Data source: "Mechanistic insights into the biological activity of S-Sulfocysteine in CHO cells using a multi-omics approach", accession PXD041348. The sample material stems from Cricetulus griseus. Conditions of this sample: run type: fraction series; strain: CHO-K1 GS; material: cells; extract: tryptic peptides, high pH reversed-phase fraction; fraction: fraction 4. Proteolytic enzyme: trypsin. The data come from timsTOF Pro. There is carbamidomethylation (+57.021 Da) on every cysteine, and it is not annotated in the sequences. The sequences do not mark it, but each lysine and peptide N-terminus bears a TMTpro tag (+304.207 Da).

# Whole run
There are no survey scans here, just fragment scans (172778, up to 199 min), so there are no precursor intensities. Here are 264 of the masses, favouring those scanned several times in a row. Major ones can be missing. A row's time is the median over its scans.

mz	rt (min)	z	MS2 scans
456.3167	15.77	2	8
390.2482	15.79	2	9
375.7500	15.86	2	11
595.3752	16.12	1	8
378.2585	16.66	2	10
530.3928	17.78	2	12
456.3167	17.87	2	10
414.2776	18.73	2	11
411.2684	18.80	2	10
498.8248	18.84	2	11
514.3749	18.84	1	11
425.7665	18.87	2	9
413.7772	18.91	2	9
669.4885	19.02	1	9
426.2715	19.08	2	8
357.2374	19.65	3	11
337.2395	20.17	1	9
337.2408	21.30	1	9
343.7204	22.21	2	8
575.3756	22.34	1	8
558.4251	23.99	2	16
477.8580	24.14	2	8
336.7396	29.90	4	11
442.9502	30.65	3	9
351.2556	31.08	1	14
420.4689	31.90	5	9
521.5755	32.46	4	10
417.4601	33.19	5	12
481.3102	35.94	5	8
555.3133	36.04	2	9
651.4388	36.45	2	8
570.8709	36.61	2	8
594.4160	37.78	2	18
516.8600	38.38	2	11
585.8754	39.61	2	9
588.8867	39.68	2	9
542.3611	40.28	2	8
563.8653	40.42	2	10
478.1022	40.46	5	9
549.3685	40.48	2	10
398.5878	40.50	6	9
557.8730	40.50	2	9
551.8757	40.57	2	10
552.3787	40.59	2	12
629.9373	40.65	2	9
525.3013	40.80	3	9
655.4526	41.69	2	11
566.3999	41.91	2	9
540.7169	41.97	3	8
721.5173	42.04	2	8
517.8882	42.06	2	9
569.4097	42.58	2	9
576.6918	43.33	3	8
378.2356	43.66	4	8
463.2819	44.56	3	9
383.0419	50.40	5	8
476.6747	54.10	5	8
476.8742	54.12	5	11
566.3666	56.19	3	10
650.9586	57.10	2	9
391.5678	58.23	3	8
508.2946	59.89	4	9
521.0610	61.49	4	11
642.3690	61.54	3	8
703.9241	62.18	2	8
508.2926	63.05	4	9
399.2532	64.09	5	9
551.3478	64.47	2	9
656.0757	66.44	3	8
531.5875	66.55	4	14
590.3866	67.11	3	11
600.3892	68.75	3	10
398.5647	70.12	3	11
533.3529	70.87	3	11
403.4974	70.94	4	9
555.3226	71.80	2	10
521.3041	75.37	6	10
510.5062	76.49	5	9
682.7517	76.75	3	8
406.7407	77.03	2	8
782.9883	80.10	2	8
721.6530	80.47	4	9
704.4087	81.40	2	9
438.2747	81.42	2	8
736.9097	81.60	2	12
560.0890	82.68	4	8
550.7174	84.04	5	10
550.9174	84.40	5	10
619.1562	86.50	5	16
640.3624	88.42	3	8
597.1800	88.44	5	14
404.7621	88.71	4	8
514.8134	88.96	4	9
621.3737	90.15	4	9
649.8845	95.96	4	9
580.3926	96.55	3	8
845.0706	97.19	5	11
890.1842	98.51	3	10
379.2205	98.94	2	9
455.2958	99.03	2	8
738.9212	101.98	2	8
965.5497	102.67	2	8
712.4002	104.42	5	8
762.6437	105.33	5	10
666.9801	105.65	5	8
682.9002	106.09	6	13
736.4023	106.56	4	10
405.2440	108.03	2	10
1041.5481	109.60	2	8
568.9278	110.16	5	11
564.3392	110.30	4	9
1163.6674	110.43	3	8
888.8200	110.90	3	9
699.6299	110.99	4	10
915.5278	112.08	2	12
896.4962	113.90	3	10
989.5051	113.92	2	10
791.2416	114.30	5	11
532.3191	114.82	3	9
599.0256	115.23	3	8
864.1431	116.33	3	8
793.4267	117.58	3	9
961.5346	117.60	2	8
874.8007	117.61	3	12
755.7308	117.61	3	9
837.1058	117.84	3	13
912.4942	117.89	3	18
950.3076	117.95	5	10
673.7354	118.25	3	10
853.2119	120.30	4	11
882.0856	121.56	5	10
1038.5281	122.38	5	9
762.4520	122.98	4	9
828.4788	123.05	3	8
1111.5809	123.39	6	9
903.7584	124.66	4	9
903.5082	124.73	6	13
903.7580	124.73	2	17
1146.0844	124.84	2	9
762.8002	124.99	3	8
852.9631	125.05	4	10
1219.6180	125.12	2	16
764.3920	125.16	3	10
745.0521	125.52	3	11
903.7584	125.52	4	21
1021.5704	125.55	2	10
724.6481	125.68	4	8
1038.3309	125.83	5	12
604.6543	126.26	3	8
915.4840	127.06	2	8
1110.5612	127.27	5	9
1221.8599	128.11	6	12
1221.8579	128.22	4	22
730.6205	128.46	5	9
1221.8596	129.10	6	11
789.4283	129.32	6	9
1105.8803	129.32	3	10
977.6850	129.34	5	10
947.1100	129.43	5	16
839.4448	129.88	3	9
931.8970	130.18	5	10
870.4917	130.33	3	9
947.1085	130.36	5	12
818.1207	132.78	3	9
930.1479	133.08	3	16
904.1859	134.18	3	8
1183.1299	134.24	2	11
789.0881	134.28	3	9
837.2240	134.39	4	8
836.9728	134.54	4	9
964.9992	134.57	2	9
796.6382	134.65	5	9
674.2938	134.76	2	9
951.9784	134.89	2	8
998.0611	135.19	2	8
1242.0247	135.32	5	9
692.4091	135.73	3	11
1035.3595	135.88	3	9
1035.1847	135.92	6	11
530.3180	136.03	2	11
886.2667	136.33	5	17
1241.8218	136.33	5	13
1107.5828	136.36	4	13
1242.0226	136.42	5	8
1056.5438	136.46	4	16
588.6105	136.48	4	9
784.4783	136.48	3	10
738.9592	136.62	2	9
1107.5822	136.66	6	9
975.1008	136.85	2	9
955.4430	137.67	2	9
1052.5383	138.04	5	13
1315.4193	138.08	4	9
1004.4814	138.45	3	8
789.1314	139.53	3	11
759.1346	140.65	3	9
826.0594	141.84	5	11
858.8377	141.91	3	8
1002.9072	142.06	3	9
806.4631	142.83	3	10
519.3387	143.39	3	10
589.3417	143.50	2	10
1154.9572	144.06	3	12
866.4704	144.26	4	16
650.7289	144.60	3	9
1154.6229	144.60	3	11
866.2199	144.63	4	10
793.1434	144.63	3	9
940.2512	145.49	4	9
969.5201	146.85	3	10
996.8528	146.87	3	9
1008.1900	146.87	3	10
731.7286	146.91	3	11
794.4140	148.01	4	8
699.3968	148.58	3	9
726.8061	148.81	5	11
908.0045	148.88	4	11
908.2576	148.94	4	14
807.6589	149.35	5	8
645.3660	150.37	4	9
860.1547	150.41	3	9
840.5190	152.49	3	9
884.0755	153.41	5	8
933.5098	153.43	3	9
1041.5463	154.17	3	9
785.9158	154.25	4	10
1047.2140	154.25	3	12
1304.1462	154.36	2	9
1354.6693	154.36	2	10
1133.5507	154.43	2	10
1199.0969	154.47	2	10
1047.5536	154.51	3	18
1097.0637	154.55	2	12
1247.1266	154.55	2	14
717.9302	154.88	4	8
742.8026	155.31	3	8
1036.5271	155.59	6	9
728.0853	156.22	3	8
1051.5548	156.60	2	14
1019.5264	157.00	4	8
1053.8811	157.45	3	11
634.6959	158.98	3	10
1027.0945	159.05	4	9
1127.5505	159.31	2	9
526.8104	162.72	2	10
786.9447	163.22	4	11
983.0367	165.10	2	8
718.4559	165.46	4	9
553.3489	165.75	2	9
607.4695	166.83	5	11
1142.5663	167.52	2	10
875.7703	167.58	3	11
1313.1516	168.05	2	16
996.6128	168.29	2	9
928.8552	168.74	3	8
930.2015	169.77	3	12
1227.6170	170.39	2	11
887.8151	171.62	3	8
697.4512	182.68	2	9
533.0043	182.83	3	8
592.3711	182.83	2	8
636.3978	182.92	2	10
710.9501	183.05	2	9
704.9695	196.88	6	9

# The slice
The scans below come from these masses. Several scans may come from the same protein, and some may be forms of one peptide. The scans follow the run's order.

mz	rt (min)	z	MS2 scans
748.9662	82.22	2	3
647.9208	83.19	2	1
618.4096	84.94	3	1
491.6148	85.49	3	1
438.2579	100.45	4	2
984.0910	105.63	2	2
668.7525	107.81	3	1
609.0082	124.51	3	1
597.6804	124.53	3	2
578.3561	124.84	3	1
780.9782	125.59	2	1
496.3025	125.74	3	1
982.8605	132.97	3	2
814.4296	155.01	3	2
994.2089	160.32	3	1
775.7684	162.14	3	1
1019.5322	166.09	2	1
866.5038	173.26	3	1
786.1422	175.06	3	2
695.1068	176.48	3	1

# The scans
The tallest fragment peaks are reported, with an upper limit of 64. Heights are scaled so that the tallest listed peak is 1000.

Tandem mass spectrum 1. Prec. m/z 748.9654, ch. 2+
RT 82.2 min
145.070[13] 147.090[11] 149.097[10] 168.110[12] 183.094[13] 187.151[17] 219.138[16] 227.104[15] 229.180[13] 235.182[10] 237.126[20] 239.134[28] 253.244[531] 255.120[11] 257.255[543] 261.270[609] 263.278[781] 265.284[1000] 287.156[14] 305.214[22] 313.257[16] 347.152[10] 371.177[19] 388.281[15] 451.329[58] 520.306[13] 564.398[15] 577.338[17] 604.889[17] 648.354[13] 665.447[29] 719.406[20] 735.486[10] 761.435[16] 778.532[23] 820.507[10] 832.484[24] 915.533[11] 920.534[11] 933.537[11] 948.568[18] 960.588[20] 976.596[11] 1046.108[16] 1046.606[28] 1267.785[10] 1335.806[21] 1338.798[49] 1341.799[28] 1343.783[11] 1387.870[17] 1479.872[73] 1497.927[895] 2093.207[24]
Fragment annotation:
y2 +LK: 564.398
y3 +T: 665.447
y4 +L: 778.532
b2 +QS: 520.306
b3 +Q: 648.354
b4 +A: 719.406
b5 +L: 832.484
b6 +T: 933.537
b7 +L: 1046.606
y6-NH3: 960.588
b6-H2O: 915.533
whole tag: 305.214
Candidate: QSQALTLK (90%)
Protein: Nucleoporin NUP188 (LOC100753702, A0A8C2MUP0)

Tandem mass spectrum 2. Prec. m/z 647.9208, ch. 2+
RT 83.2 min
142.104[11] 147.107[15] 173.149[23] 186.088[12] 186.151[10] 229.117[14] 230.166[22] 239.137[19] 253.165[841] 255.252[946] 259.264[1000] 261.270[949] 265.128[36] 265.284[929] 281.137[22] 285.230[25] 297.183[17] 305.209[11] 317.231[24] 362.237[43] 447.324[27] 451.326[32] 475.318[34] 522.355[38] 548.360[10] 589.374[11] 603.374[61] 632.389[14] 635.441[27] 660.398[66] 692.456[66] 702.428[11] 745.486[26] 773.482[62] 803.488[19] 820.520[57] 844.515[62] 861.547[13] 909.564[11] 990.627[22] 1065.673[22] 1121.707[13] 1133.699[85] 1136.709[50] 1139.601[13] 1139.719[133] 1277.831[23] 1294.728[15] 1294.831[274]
Fragment annotation:
y1 +K: 451.326
y2 +A: 522.355
y3 +L: 635.441
y4 +G: 692.456
y5 +Q: 820.520
b1 +G: 362.237
b2 +I: 475.318
b3 +Q: 603.374
b4 +G: 660.398
b5 +L: 773.482
b6 +A: 844.515
y5-NH3: 803.488
a2: 447.324
a5: 745.486
precursor: 1294.831
Candidate: GIQGLAK (90%)
Protein: Flap endonuclease 1 (I79_022524, G3IFK1)

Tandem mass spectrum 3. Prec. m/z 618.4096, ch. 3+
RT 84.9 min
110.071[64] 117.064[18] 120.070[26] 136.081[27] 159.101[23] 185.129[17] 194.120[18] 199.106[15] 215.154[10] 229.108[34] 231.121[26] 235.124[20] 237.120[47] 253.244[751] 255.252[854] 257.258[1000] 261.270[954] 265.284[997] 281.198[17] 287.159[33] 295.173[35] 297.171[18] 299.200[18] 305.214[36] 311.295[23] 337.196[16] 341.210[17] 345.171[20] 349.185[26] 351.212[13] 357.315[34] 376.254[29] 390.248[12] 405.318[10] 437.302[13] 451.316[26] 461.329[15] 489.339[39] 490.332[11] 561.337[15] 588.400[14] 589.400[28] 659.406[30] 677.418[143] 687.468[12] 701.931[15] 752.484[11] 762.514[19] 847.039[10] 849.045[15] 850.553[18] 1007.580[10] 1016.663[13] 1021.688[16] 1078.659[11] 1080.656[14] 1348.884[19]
Fragment annotation:
y1 +K: 451.316
y3 +PE: 677.418
b1 +A: 376.254
b2 +I: 489.339
b3 +V: 588.400
b4 +V: 687.468
y3-H2O: 659.406
whole tag: 305.214
Candidate: AIVVGKPEK (90%)
Protein: Haloacid dehalogenase-like hydrolase domain-containing protein 2 (Hdhd2, A0A8C2QET3)

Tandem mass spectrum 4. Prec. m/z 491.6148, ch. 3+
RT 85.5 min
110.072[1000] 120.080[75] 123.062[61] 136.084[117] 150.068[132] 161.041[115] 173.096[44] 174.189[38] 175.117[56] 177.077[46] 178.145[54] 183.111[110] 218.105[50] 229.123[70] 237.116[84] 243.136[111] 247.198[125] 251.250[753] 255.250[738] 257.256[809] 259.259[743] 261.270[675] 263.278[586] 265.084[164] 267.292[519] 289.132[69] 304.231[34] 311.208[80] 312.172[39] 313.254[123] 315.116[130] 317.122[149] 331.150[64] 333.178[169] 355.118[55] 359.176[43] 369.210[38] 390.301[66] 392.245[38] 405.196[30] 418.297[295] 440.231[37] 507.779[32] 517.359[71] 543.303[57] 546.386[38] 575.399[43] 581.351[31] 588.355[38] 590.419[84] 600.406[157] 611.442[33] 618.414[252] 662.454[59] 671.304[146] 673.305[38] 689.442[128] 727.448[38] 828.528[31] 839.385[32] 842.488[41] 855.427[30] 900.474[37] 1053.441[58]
Fragment annotation:
y1 +R: 175.117
y2 +H: 312.172
y4 +AG: 440.231
y6 +CA: 671.304
y8 +AL: 855.427
b1 +L: 418.297
b2 +V: 517.359
b3 +T: 618.414
b4 +A: 689.442
b3-H2O: 600.406
a1: 390.301
a3: 590.419
immonium H: 110.072
Candidate: LVTALCAAGHR (99%)
Protein: Thymidylate kinase (Dtymk, A0A8C2QBX0)

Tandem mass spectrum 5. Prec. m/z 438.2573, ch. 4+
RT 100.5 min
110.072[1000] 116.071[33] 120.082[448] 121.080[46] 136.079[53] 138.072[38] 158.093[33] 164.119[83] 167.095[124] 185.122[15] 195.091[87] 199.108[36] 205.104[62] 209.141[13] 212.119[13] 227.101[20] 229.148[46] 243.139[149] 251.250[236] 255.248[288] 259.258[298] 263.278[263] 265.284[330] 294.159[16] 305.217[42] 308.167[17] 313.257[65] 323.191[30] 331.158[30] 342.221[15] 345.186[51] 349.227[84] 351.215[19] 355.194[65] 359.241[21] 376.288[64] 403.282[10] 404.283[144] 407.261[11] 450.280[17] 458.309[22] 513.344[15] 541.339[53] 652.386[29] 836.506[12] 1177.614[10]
Fragment annotation:
y3 +ALR: 359.241
y4 +V: 458.309
y6 +GH: 652.386
y8 +AL: 836.506
b1 +V: 404.283
b2 +H: 541.339
y1-NH3: 158.093
a1: 376.288
a2: 513.344
internal PE-CO: 199.108
internal PE: 227.101
immonium H: 110.072
immonium F: 120.082
Candidate: VHFPEALGHVALR (99%)
Protein: Membrane-associated phosphatidylinositol transfer protein 1 (Pitpnm1, G3I3Z0)

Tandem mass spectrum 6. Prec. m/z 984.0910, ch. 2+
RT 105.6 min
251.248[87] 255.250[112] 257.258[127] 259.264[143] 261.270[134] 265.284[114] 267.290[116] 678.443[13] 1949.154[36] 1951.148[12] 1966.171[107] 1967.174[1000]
Fragment annotation:
y3 +VQK: 678.443
precursor: 1967.174
Candidate: LSQALGNTTVVQK (60%)
Protein: ATP-dependent (S)-NAD(P)H-hydrate dehydratase (Naxd, A0A8C2M7B4), if the peptide is right

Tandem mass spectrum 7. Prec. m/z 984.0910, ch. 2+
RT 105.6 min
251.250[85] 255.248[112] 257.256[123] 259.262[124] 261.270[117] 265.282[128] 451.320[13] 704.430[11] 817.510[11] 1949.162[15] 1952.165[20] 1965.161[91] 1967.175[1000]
Fragment annotation:
y1 +K: 451.320
b4: 704.430
b5 +L: 817.510
precursor: 1967.175
Candidate: LSQALGNTTVVQK (90%)
Protein: ATP-dependent (S)-NAD(P)H-hydrate dehydratase (Naxd, A0A8C2M7B4)

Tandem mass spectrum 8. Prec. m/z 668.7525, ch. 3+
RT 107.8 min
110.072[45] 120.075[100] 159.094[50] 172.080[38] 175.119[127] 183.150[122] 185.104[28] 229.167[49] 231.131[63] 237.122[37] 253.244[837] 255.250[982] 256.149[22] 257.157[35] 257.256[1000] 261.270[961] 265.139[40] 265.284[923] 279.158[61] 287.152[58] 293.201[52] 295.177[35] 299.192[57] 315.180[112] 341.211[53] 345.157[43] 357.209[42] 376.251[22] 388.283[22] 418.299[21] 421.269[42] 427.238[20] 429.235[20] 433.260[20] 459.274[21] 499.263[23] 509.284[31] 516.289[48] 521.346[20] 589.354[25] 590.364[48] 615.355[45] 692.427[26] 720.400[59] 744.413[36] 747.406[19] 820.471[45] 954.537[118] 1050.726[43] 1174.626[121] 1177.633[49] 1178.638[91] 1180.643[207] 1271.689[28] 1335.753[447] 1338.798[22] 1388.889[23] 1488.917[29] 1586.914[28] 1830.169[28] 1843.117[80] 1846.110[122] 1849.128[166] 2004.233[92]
Fragment annotation:
y1 +R: 175.119
y5: 516.289
y6 +V: 615.355
y7 +E: 744.413
y9 +PI: 954.537
b1 +I: 418.299
b4 +LSK: 1050.726
y5-NH3: 499.263
Candidate: ILSKPIEVQVGGR (90%)
Protein: Probable ATP-dependent RNA helicase DDX46 (I79_003884, G3H160)

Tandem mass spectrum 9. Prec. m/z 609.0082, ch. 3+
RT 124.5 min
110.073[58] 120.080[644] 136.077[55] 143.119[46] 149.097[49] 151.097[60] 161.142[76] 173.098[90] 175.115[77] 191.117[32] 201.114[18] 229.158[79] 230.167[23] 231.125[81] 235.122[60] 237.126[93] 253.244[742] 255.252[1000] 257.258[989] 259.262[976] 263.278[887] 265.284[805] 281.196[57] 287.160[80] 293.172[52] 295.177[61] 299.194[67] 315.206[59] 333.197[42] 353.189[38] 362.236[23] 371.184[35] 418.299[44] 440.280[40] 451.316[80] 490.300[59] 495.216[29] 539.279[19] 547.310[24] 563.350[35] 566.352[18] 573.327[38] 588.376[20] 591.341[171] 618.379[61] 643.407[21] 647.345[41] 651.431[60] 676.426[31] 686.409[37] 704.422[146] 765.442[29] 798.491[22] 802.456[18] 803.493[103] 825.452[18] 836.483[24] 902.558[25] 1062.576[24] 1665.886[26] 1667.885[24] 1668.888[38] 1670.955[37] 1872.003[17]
Fragment annotation:
y1 +K: 451.316
y2 +D: 566.352
b1 +L: 418.299
b4 +APG: 643.407
y4-H2O: 704.422
Candidate: LAPGVGGSCVGDK (30%)
Protein: Kelch domain containing 7A (Klhdc7a, G3HXK2), if the peptide is right

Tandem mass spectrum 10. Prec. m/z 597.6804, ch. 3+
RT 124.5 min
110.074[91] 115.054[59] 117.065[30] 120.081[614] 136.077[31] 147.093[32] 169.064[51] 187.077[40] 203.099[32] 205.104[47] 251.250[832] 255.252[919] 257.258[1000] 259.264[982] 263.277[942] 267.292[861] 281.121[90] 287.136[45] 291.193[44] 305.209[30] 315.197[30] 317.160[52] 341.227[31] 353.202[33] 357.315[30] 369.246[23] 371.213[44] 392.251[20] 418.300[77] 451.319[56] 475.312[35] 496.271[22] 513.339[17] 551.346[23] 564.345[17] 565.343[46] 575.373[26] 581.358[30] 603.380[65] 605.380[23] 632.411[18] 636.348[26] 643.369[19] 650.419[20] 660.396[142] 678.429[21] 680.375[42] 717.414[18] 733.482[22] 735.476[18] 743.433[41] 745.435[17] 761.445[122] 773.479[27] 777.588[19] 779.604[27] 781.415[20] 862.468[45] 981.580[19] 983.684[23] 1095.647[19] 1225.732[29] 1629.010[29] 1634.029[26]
Fragment annotation:
y1 +K: 451.319
b1 +I: 418.300
b2 +G: 475.312
b3 +Q: 603.380
b4 +G: 660.396
b5 +T: 761.445
y2-NH3: 581.358
b4-NH3: 643.369
b5-H2O: 743.433
a3: 575.373
immonium F: 120.081
Candidate: IGQGTFGEVFK (90%)
Protein: Cyclin-dependent kinase 9 (Cdk9, A0A8C2M8A2)

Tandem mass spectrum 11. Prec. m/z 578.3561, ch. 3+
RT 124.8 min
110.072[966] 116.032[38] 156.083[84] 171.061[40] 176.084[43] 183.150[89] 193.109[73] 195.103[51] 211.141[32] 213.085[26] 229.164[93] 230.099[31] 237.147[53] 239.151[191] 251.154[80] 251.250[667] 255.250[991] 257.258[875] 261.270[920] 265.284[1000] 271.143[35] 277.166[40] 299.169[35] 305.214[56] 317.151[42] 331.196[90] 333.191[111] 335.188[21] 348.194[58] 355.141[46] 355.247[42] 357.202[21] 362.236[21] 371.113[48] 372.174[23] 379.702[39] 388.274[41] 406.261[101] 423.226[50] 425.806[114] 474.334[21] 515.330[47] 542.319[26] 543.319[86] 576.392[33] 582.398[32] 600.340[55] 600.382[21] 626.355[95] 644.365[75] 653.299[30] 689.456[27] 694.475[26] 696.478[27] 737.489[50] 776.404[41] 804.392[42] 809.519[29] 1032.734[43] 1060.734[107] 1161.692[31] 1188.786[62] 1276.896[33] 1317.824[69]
Fragment annotation: none
Candidate: not identified

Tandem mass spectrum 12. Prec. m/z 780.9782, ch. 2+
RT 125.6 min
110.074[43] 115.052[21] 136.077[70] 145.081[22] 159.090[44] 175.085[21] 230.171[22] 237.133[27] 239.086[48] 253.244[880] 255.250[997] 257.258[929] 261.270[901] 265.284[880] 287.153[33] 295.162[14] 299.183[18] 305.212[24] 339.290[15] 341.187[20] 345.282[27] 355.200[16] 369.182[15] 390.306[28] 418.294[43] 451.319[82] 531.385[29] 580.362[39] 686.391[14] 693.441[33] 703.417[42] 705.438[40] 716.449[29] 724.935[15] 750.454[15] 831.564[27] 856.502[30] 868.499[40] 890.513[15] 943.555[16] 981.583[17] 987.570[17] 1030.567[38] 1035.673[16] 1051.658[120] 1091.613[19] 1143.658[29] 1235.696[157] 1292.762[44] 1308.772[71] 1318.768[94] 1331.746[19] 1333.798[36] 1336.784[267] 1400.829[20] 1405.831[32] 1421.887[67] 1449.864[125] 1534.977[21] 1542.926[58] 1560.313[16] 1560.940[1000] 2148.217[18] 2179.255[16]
Fragment annotation:
y1 +K: 451.319
y2 +E: 580.362
y3 +L: 693.441
y4 +Y: 856.502
y5 +S: 943.555
y6 +S: 1030.567
y7 +L: 1143.658
b1 +L: 418.294
b2 +L: 531.385
b4 +SS: 705.438
b5 +Y: 868.499
b6 +L: 981.583
a1: 390.306
precursor: 1560.940
immonium Y: 136.077
whole tag: 305.212
Candidate: LLSSYLEK (90%)
Protein: Thymidylate kinase (Dtymk, A0A8C2QBX0)

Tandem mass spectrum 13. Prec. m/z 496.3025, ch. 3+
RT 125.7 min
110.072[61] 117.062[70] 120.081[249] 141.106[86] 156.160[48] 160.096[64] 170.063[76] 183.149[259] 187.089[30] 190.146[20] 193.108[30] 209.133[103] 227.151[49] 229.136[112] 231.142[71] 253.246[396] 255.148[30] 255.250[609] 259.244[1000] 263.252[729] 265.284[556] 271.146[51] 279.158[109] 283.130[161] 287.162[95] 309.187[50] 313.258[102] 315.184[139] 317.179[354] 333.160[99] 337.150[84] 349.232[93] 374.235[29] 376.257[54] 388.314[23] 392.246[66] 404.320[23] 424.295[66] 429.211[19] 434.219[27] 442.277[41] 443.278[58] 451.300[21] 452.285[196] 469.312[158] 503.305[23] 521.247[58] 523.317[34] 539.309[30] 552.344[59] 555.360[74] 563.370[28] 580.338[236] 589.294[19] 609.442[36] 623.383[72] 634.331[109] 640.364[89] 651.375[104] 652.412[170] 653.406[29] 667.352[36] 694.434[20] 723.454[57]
Fragment annotation:
y4: 442.277
y5 +L: 555.360
y6 +P: 652.412
y7 +A: 723.454
b1 +F: 452.285
b2 +Q: 580.338
b3 +A: 651.375
y2-NH3: 255.148
a1: 424.295
a2: 552.344
a3: 623.383
immonium F: 120.081
Candidate: FQAIAPLAVPR (90%)
Protein: Membrane-associated phosphatidylinositol transfer protein 1 (Pitpnm1, G3I3Z0)

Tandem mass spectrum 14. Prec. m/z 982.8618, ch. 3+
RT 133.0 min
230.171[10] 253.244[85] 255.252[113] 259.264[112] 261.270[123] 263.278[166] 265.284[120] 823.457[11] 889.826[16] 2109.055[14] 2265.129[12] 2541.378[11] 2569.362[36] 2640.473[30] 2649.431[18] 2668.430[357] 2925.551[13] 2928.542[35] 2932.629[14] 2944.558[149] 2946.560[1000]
Fragment annotation: none
Candidate: no confident match

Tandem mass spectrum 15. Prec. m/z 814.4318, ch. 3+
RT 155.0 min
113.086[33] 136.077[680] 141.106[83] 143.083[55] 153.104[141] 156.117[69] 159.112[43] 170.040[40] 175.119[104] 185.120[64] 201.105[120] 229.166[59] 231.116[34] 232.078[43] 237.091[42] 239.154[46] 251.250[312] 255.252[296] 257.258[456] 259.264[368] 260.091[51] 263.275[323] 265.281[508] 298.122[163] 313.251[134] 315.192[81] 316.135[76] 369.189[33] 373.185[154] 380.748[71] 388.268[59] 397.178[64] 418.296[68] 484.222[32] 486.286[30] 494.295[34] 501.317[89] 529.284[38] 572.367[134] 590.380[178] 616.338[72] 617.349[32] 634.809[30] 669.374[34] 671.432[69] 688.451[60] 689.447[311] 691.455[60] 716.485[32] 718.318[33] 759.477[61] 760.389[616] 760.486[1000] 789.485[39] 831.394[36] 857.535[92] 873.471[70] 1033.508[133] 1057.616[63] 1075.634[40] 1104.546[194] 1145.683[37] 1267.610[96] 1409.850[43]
Fragment annotation:
y1 +R: 175.119
y5: 501.317
y6 +D: 616.338
y8 +GS: 760.389
y9 +L: 873.471
y10 +C: 1033.508
y11 +A: 1104.546
y12 +Y: 1267.610
b1 +L: 418.296
b3 +AT: 590.380
b4 +V: 689.447
b5 +A: 760.486
b6 +P: 857.535
b3-H2O: 572.367
b4-H2O: 671.432
b8-H2O: 1057.616
immonium Y: 136.077
Candidate: LATVAPMSVYACLGSDAAAIR (99%)
Protein: Nucleoporin NUP188 (LOC100753702, A0A8C2MUP0)

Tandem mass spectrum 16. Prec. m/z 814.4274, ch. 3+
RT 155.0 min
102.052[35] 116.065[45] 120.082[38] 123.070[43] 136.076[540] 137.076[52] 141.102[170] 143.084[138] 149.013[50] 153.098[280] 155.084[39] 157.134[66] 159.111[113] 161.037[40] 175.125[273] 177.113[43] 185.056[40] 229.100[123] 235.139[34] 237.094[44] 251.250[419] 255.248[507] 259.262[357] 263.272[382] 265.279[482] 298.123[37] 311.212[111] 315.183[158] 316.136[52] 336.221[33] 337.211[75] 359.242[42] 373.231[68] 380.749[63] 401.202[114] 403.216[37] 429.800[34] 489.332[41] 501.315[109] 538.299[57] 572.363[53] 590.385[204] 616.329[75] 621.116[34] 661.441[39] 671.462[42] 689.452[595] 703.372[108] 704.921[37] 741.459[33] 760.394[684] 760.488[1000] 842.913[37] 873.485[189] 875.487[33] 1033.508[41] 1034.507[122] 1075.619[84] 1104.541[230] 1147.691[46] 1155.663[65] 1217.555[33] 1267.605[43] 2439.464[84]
The same precursor as scan 15 and at about the same time. Shared peaks include that scan's b5, y5, y6, y8, y9, y10, y11 and y12.
Fragment annotation:
y3 +AIR: 359.242
y5 +AA: 501.315
y6 +D: 616.329
y7 +S: 703.372
y8 +G: 760.394
y9 +L: 873.485
y10 +C: 1033.508
y11 +A: 1104.541
y12 +Y: 1267.605
b2 +LA: 489.332
b3 +T: 590.385
b4 +V: 689.452
b5 +A: 760.488
b8 +PMS: 1075.619
b3-H2O: 572.363
internal PM: 229.100
immonium Y: 136.076
Candidate: LATVAPMSVYACLGSDAAAIR (99%)
Protein: Nucleoporin NUP188 (LOC100753702, A0A8C2MUP0)

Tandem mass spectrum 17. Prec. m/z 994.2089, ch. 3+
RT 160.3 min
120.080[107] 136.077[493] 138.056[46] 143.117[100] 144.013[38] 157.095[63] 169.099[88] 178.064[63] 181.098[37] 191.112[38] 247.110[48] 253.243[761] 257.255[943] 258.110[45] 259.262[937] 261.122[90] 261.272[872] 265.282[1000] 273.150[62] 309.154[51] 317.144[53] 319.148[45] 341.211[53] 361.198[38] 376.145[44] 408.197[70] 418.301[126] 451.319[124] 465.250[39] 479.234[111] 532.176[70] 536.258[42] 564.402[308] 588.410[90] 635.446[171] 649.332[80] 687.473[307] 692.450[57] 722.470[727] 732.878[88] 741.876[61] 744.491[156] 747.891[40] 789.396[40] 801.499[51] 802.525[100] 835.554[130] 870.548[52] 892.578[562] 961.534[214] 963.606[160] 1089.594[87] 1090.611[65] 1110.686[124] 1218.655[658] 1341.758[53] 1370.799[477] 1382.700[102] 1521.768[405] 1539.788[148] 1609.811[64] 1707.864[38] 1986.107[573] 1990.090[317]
Fragment annotation:
y1 +K: 451.319
y2 +L: 564.402
y3 +A: 635.446
y4 +S: 722.470
y5 +I: 835.554
y6 +G: 892.578
y7 +A: 963.606
y8 +F: 1110.686
y10 +PY: 1370.799
b1 +I: 418.301
b3 +GI: 588.410
b4 +V: 687.473
b5 +G: 744.491
b7 +GC: 961.534
b8 +Q: 1089.594
b9 +E: 1218.655
b12 +YTG: 1539.788
b14 +AP: 1707.864
b12-H2O: 1521.768
internal VG: 157.095
internal QE: 258.110
internal PY: 261.122
internal PYFAGI: 649.332
immonium F: 120.080
immonium Y: 136.077
Candidate: IGIVGGCQEYTGAPYFAGISALK (99%)
Protein: ATP-dependent (S)-NAD(P)H-hydrate dehydratase (Naxd, A0A8C2M7B4)

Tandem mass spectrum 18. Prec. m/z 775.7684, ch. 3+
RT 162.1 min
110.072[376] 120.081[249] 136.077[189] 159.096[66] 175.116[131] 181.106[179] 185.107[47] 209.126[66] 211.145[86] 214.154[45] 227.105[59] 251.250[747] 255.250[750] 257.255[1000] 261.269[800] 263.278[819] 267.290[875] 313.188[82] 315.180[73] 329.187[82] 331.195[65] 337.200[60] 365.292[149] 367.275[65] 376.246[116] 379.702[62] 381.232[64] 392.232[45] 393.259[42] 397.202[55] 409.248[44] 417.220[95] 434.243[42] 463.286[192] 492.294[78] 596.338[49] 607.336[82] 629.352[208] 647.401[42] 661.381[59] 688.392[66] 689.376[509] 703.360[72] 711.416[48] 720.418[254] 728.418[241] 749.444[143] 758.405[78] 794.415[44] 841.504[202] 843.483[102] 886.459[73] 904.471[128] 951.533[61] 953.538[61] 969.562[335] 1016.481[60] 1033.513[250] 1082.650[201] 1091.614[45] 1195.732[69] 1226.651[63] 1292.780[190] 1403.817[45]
Fragment annotation:
y1 +R: 175.116
y4 +AFV: 492.294
y5 +H: 629.352
y5^2+: 315.180
y6 +V: 728.418
y7 +L: 841.504
y8 +Q: 969.562
y9 +I: 1082.650
y10 +L: 1195.732
y11 +P: 1292.780
y12^2+ +E: 711.416
b1 +A: 376.246
b2 +S: 463.286
b4 +PE: 689.376
b6 +SQ: 904.471
b7 +E: 1033.513
y12-H2O: 1403.817
b5-H2O: 758.405
b6-H2O: 886.459
b7-NH3: 1016.481
a4: 661.381
immonium H: 110.072
immonium F: 120.081
Candidate: ASPESQEPLIQLVHAFVR (99%)
Protein: Nucleoporin NUP188 (LOC100753702, A0A8C2MUP0)

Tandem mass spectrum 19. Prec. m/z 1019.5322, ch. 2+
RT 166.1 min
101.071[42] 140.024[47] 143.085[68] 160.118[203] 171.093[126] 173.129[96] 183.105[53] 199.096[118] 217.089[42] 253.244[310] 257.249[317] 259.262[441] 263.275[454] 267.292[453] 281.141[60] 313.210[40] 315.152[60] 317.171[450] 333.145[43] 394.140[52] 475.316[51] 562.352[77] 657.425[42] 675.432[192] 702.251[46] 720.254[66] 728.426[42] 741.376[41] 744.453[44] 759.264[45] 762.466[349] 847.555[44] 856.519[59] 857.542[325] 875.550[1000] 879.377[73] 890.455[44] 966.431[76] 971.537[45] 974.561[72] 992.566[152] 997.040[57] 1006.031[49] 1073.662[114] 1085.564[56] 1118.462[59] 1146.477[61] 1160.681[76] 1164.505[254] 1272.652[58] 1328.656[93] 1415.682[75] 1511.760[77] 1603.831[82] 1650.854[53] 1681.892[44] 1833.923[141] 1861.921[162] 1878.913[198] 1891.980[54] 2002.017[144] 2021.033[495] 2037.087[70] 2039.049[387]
Fragment annotation: none
Candidate: unknown

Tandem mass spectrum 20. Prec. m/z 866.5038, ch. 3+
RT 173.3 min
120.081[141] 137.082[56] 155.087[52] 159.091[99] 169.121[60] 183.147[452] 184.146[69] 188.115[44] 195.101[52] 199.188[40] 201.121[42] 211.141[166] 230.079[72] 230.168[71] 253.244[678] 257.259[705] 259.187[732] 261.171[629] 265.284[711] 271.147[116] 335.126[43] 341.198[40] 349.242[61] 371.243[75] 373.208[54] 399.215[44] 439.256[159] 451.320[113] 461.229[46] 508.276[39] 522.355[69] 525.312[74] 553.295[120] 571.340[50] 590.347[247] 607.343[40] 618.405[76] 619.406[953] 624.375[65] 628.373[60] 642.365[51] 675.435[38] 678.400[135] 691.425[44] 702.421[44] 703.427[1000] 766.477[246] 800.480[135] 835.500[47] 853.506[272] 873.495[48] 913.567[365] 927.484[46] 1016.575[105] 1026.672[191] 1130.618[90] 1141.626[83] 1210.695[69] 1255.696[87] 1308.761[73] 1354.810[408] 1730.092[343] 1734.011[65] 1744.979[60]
Fragment annotation:
y1 +K: 451.320
y2 +A: 522.355
y3 +P: 619.406
y4 +F: 766.477
y5 +S: 853.506
y6 +Y: 1016.575
y7 +N: 1130.618
b3 +GLD: 590.347
b4 +I: 703.427
b5 +P: 800.480
b6 +L: 913.567
b10: 1354.810
b13 +INY: 1744.979
y5-H2O: 835.500
a4: 675.435
internal LDIP: 439.256
internal PLLDN: 553.295
immonium F: 120.081
Candidate: GLDIPLLDNVINYSFPAK (99%)
Protein: ATP-dependent RNA helicase DDX54 (Ddx54, A0A9J7FYM8)

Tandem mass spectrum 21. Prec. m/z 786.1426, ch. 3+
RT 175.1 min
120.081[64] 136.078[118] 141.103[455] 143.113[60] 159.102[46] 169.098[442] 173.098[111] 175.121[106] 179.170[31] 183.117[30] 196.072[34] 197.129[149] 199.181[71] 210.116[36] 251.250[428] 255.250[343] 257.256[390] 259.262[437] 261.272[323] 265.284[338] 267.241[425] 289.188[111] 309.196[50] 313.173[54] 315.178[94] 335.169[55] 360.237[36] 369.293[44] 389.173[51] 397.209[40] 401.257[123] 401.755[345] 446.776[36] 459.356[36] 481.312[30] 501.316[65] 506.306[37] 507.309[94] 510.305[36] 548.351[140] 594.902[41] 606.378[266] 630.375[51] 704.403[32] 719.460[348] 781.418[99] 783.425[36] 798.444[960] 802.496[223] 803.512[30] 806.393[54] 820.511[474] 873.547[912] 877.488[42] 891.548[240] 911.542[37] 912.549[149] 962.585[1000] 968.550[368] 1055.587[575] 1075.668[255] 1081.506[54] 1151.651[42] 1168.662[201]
Fragment annotation:
y1 +R: 175.121
y4 +VIN: 501.316
y7 +PAE: 798.444
y8 +I: 911.542
y9 +G: 968.550
y10 +S: 1055.587
y11 +L: 1168.662
b2 +TT: 507.309
b3 +V: 606.378
b4 +L: 719.460
b5 +T: 820.511
b6 +A: 891.548
b7 +A: 962.585
b8 +L: 1075.668
y7-NH3: 781.418
y11-NH3: 1151.651
b5-H2O: 802.496
b6-H2O: 873.547
internal PA-CO: 141.103
internal PA: 169.098
internal PAEV: 397.209
Candidate: TTVLTAALLLSGIPAEVINR (99%)
Protein: Probable ATP-dependent RNA helicase DDX46 (I79_003884, G3H160)

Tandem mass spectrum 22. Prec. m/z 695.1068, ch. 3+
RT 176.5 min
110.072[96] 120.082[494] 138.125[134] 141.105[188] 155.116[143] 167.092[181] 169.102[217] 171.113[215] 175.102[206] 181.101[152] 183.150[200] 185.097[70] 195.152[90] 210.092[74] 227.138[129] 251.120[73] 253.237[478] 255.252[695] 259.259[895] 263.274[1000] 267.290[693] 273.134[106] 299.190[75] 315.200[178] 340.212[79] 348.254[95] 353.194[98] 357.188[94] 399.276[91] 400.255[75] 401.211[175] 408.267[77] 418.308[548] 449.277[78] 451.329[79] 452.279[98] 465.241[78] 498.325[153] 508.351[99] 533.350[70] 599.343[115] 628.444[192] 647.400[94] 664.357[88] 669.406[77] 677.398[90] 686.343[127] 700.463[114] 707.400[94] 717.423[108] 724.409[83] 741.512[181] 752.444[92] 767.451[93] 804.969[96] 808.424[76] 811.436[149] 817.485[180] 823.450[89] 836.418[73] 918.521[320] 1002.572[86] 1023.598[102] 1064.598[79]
Fragment annotation:
y7: 817.485
y8 +T: 918.521
b3 +LPI: 628.444
b4 +L: 741.512
Candidate: LPILPTLLTTLEVSLR (90%)
Protein: Nucleoporin NUP188 (LOC100753702, A0A8C2MUP0)

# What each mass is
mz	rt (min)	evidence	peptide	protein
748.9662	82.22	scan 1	QSQALTLK	Nucleoporin NUP188 (A0A8C2MUP0)
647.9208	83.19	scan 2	GIQGLAK	Flap endonuclease 1 (G3IFK1)
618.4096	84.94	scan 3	AIVVGKPEK	Hdhd2
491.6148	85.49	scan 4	LVTALCAAGHR	Dtymk
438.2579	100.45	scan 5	VHFPEALGHVALR	Pitpnm1
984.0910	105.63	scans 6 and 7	LSQALGNTTVVQK	Naxd
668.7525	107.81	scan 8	ILSKPIEVQVGGR	Probable ATP-dependent RNA helicase DDX46 (G3H160)
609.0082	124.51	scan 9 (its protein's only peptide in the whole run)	LAPGVGGSCVGDK (only a guess)	Klhdc7a, if the peptide is right (rests on one peptide)
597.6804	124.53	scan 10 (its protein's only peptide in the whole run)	IGQGTFGEVFK	Cdk9 (rests on one peptide)
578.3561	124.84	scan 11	unassigned	-
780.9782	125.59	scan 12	LLSSYLEK	Dtymk
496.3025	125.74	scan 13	FQAIAPLAVPR	Pitpnm1
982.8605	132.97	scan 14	unassigned	-
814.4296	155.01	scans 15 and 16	LATVAPMSVYACLGSDAAAIR	Nucleoporin NUP188 (A0A8C2MUP0)
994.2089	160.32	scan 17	IGIVGGCQEYTGAPYFAGISALK	Naxd
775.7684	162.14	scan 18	ASPESQEPLIQLVHAFVR	Nucleoporin NUP188 (A0A8C2MUP0)
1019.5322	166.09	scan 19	unassigned	-
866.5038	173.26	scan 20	GLDIPLLDNVINYSFPAK	Ddx54
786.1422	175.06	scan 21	TTVLTAALLLSGIPAEVINR	Probable ATP-dependent RNA helicase DDX46 (G3H160)
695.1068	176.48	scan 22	LPILPTLLTTLEVSLR	Nucleoporin NUP188 (A0A8C2MUP0)

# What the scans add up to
- Scans 1, 15, 16, 18 and 22: 4 peptides of Nucleoporin NUP188 (LOC100753702, A0A8C2MUP0). These scans cover residues 182-189, 943-963, 1375-1390 and 1805-1822 of its 1826 residues.
- Scans 4 and 12: 2 peptides of Thymidylate kinase (Dtymk, A0A8C2QBX0). These scans cover residues 26-36 and 52-59 of its 212 residues.
- Scans 5 and 13: 2 peptides of Membrane-associated phosphatidylinositol transfer protein 1 (Pitpnm1, G3I3Z0). These scans cover residues 467-479 and 748-758 of its 1244 residues.
- Scans 7 and 17: 2 peptides of ATP-dependent (S)-NAD(P)H-hydrate dehydratase (Naxd, A0A8C2M7B4). These scans cover residues 97-119 and 255-267 of its 368 residues. Scan 6 may belong here too.
- Scans 8 and 21: 2 peptides of Probable ATP-dependent RNA helicase DDX46 (I79_003884, G3H160). These scans cover residues 216-235 and 715-727 of its 1172 residues.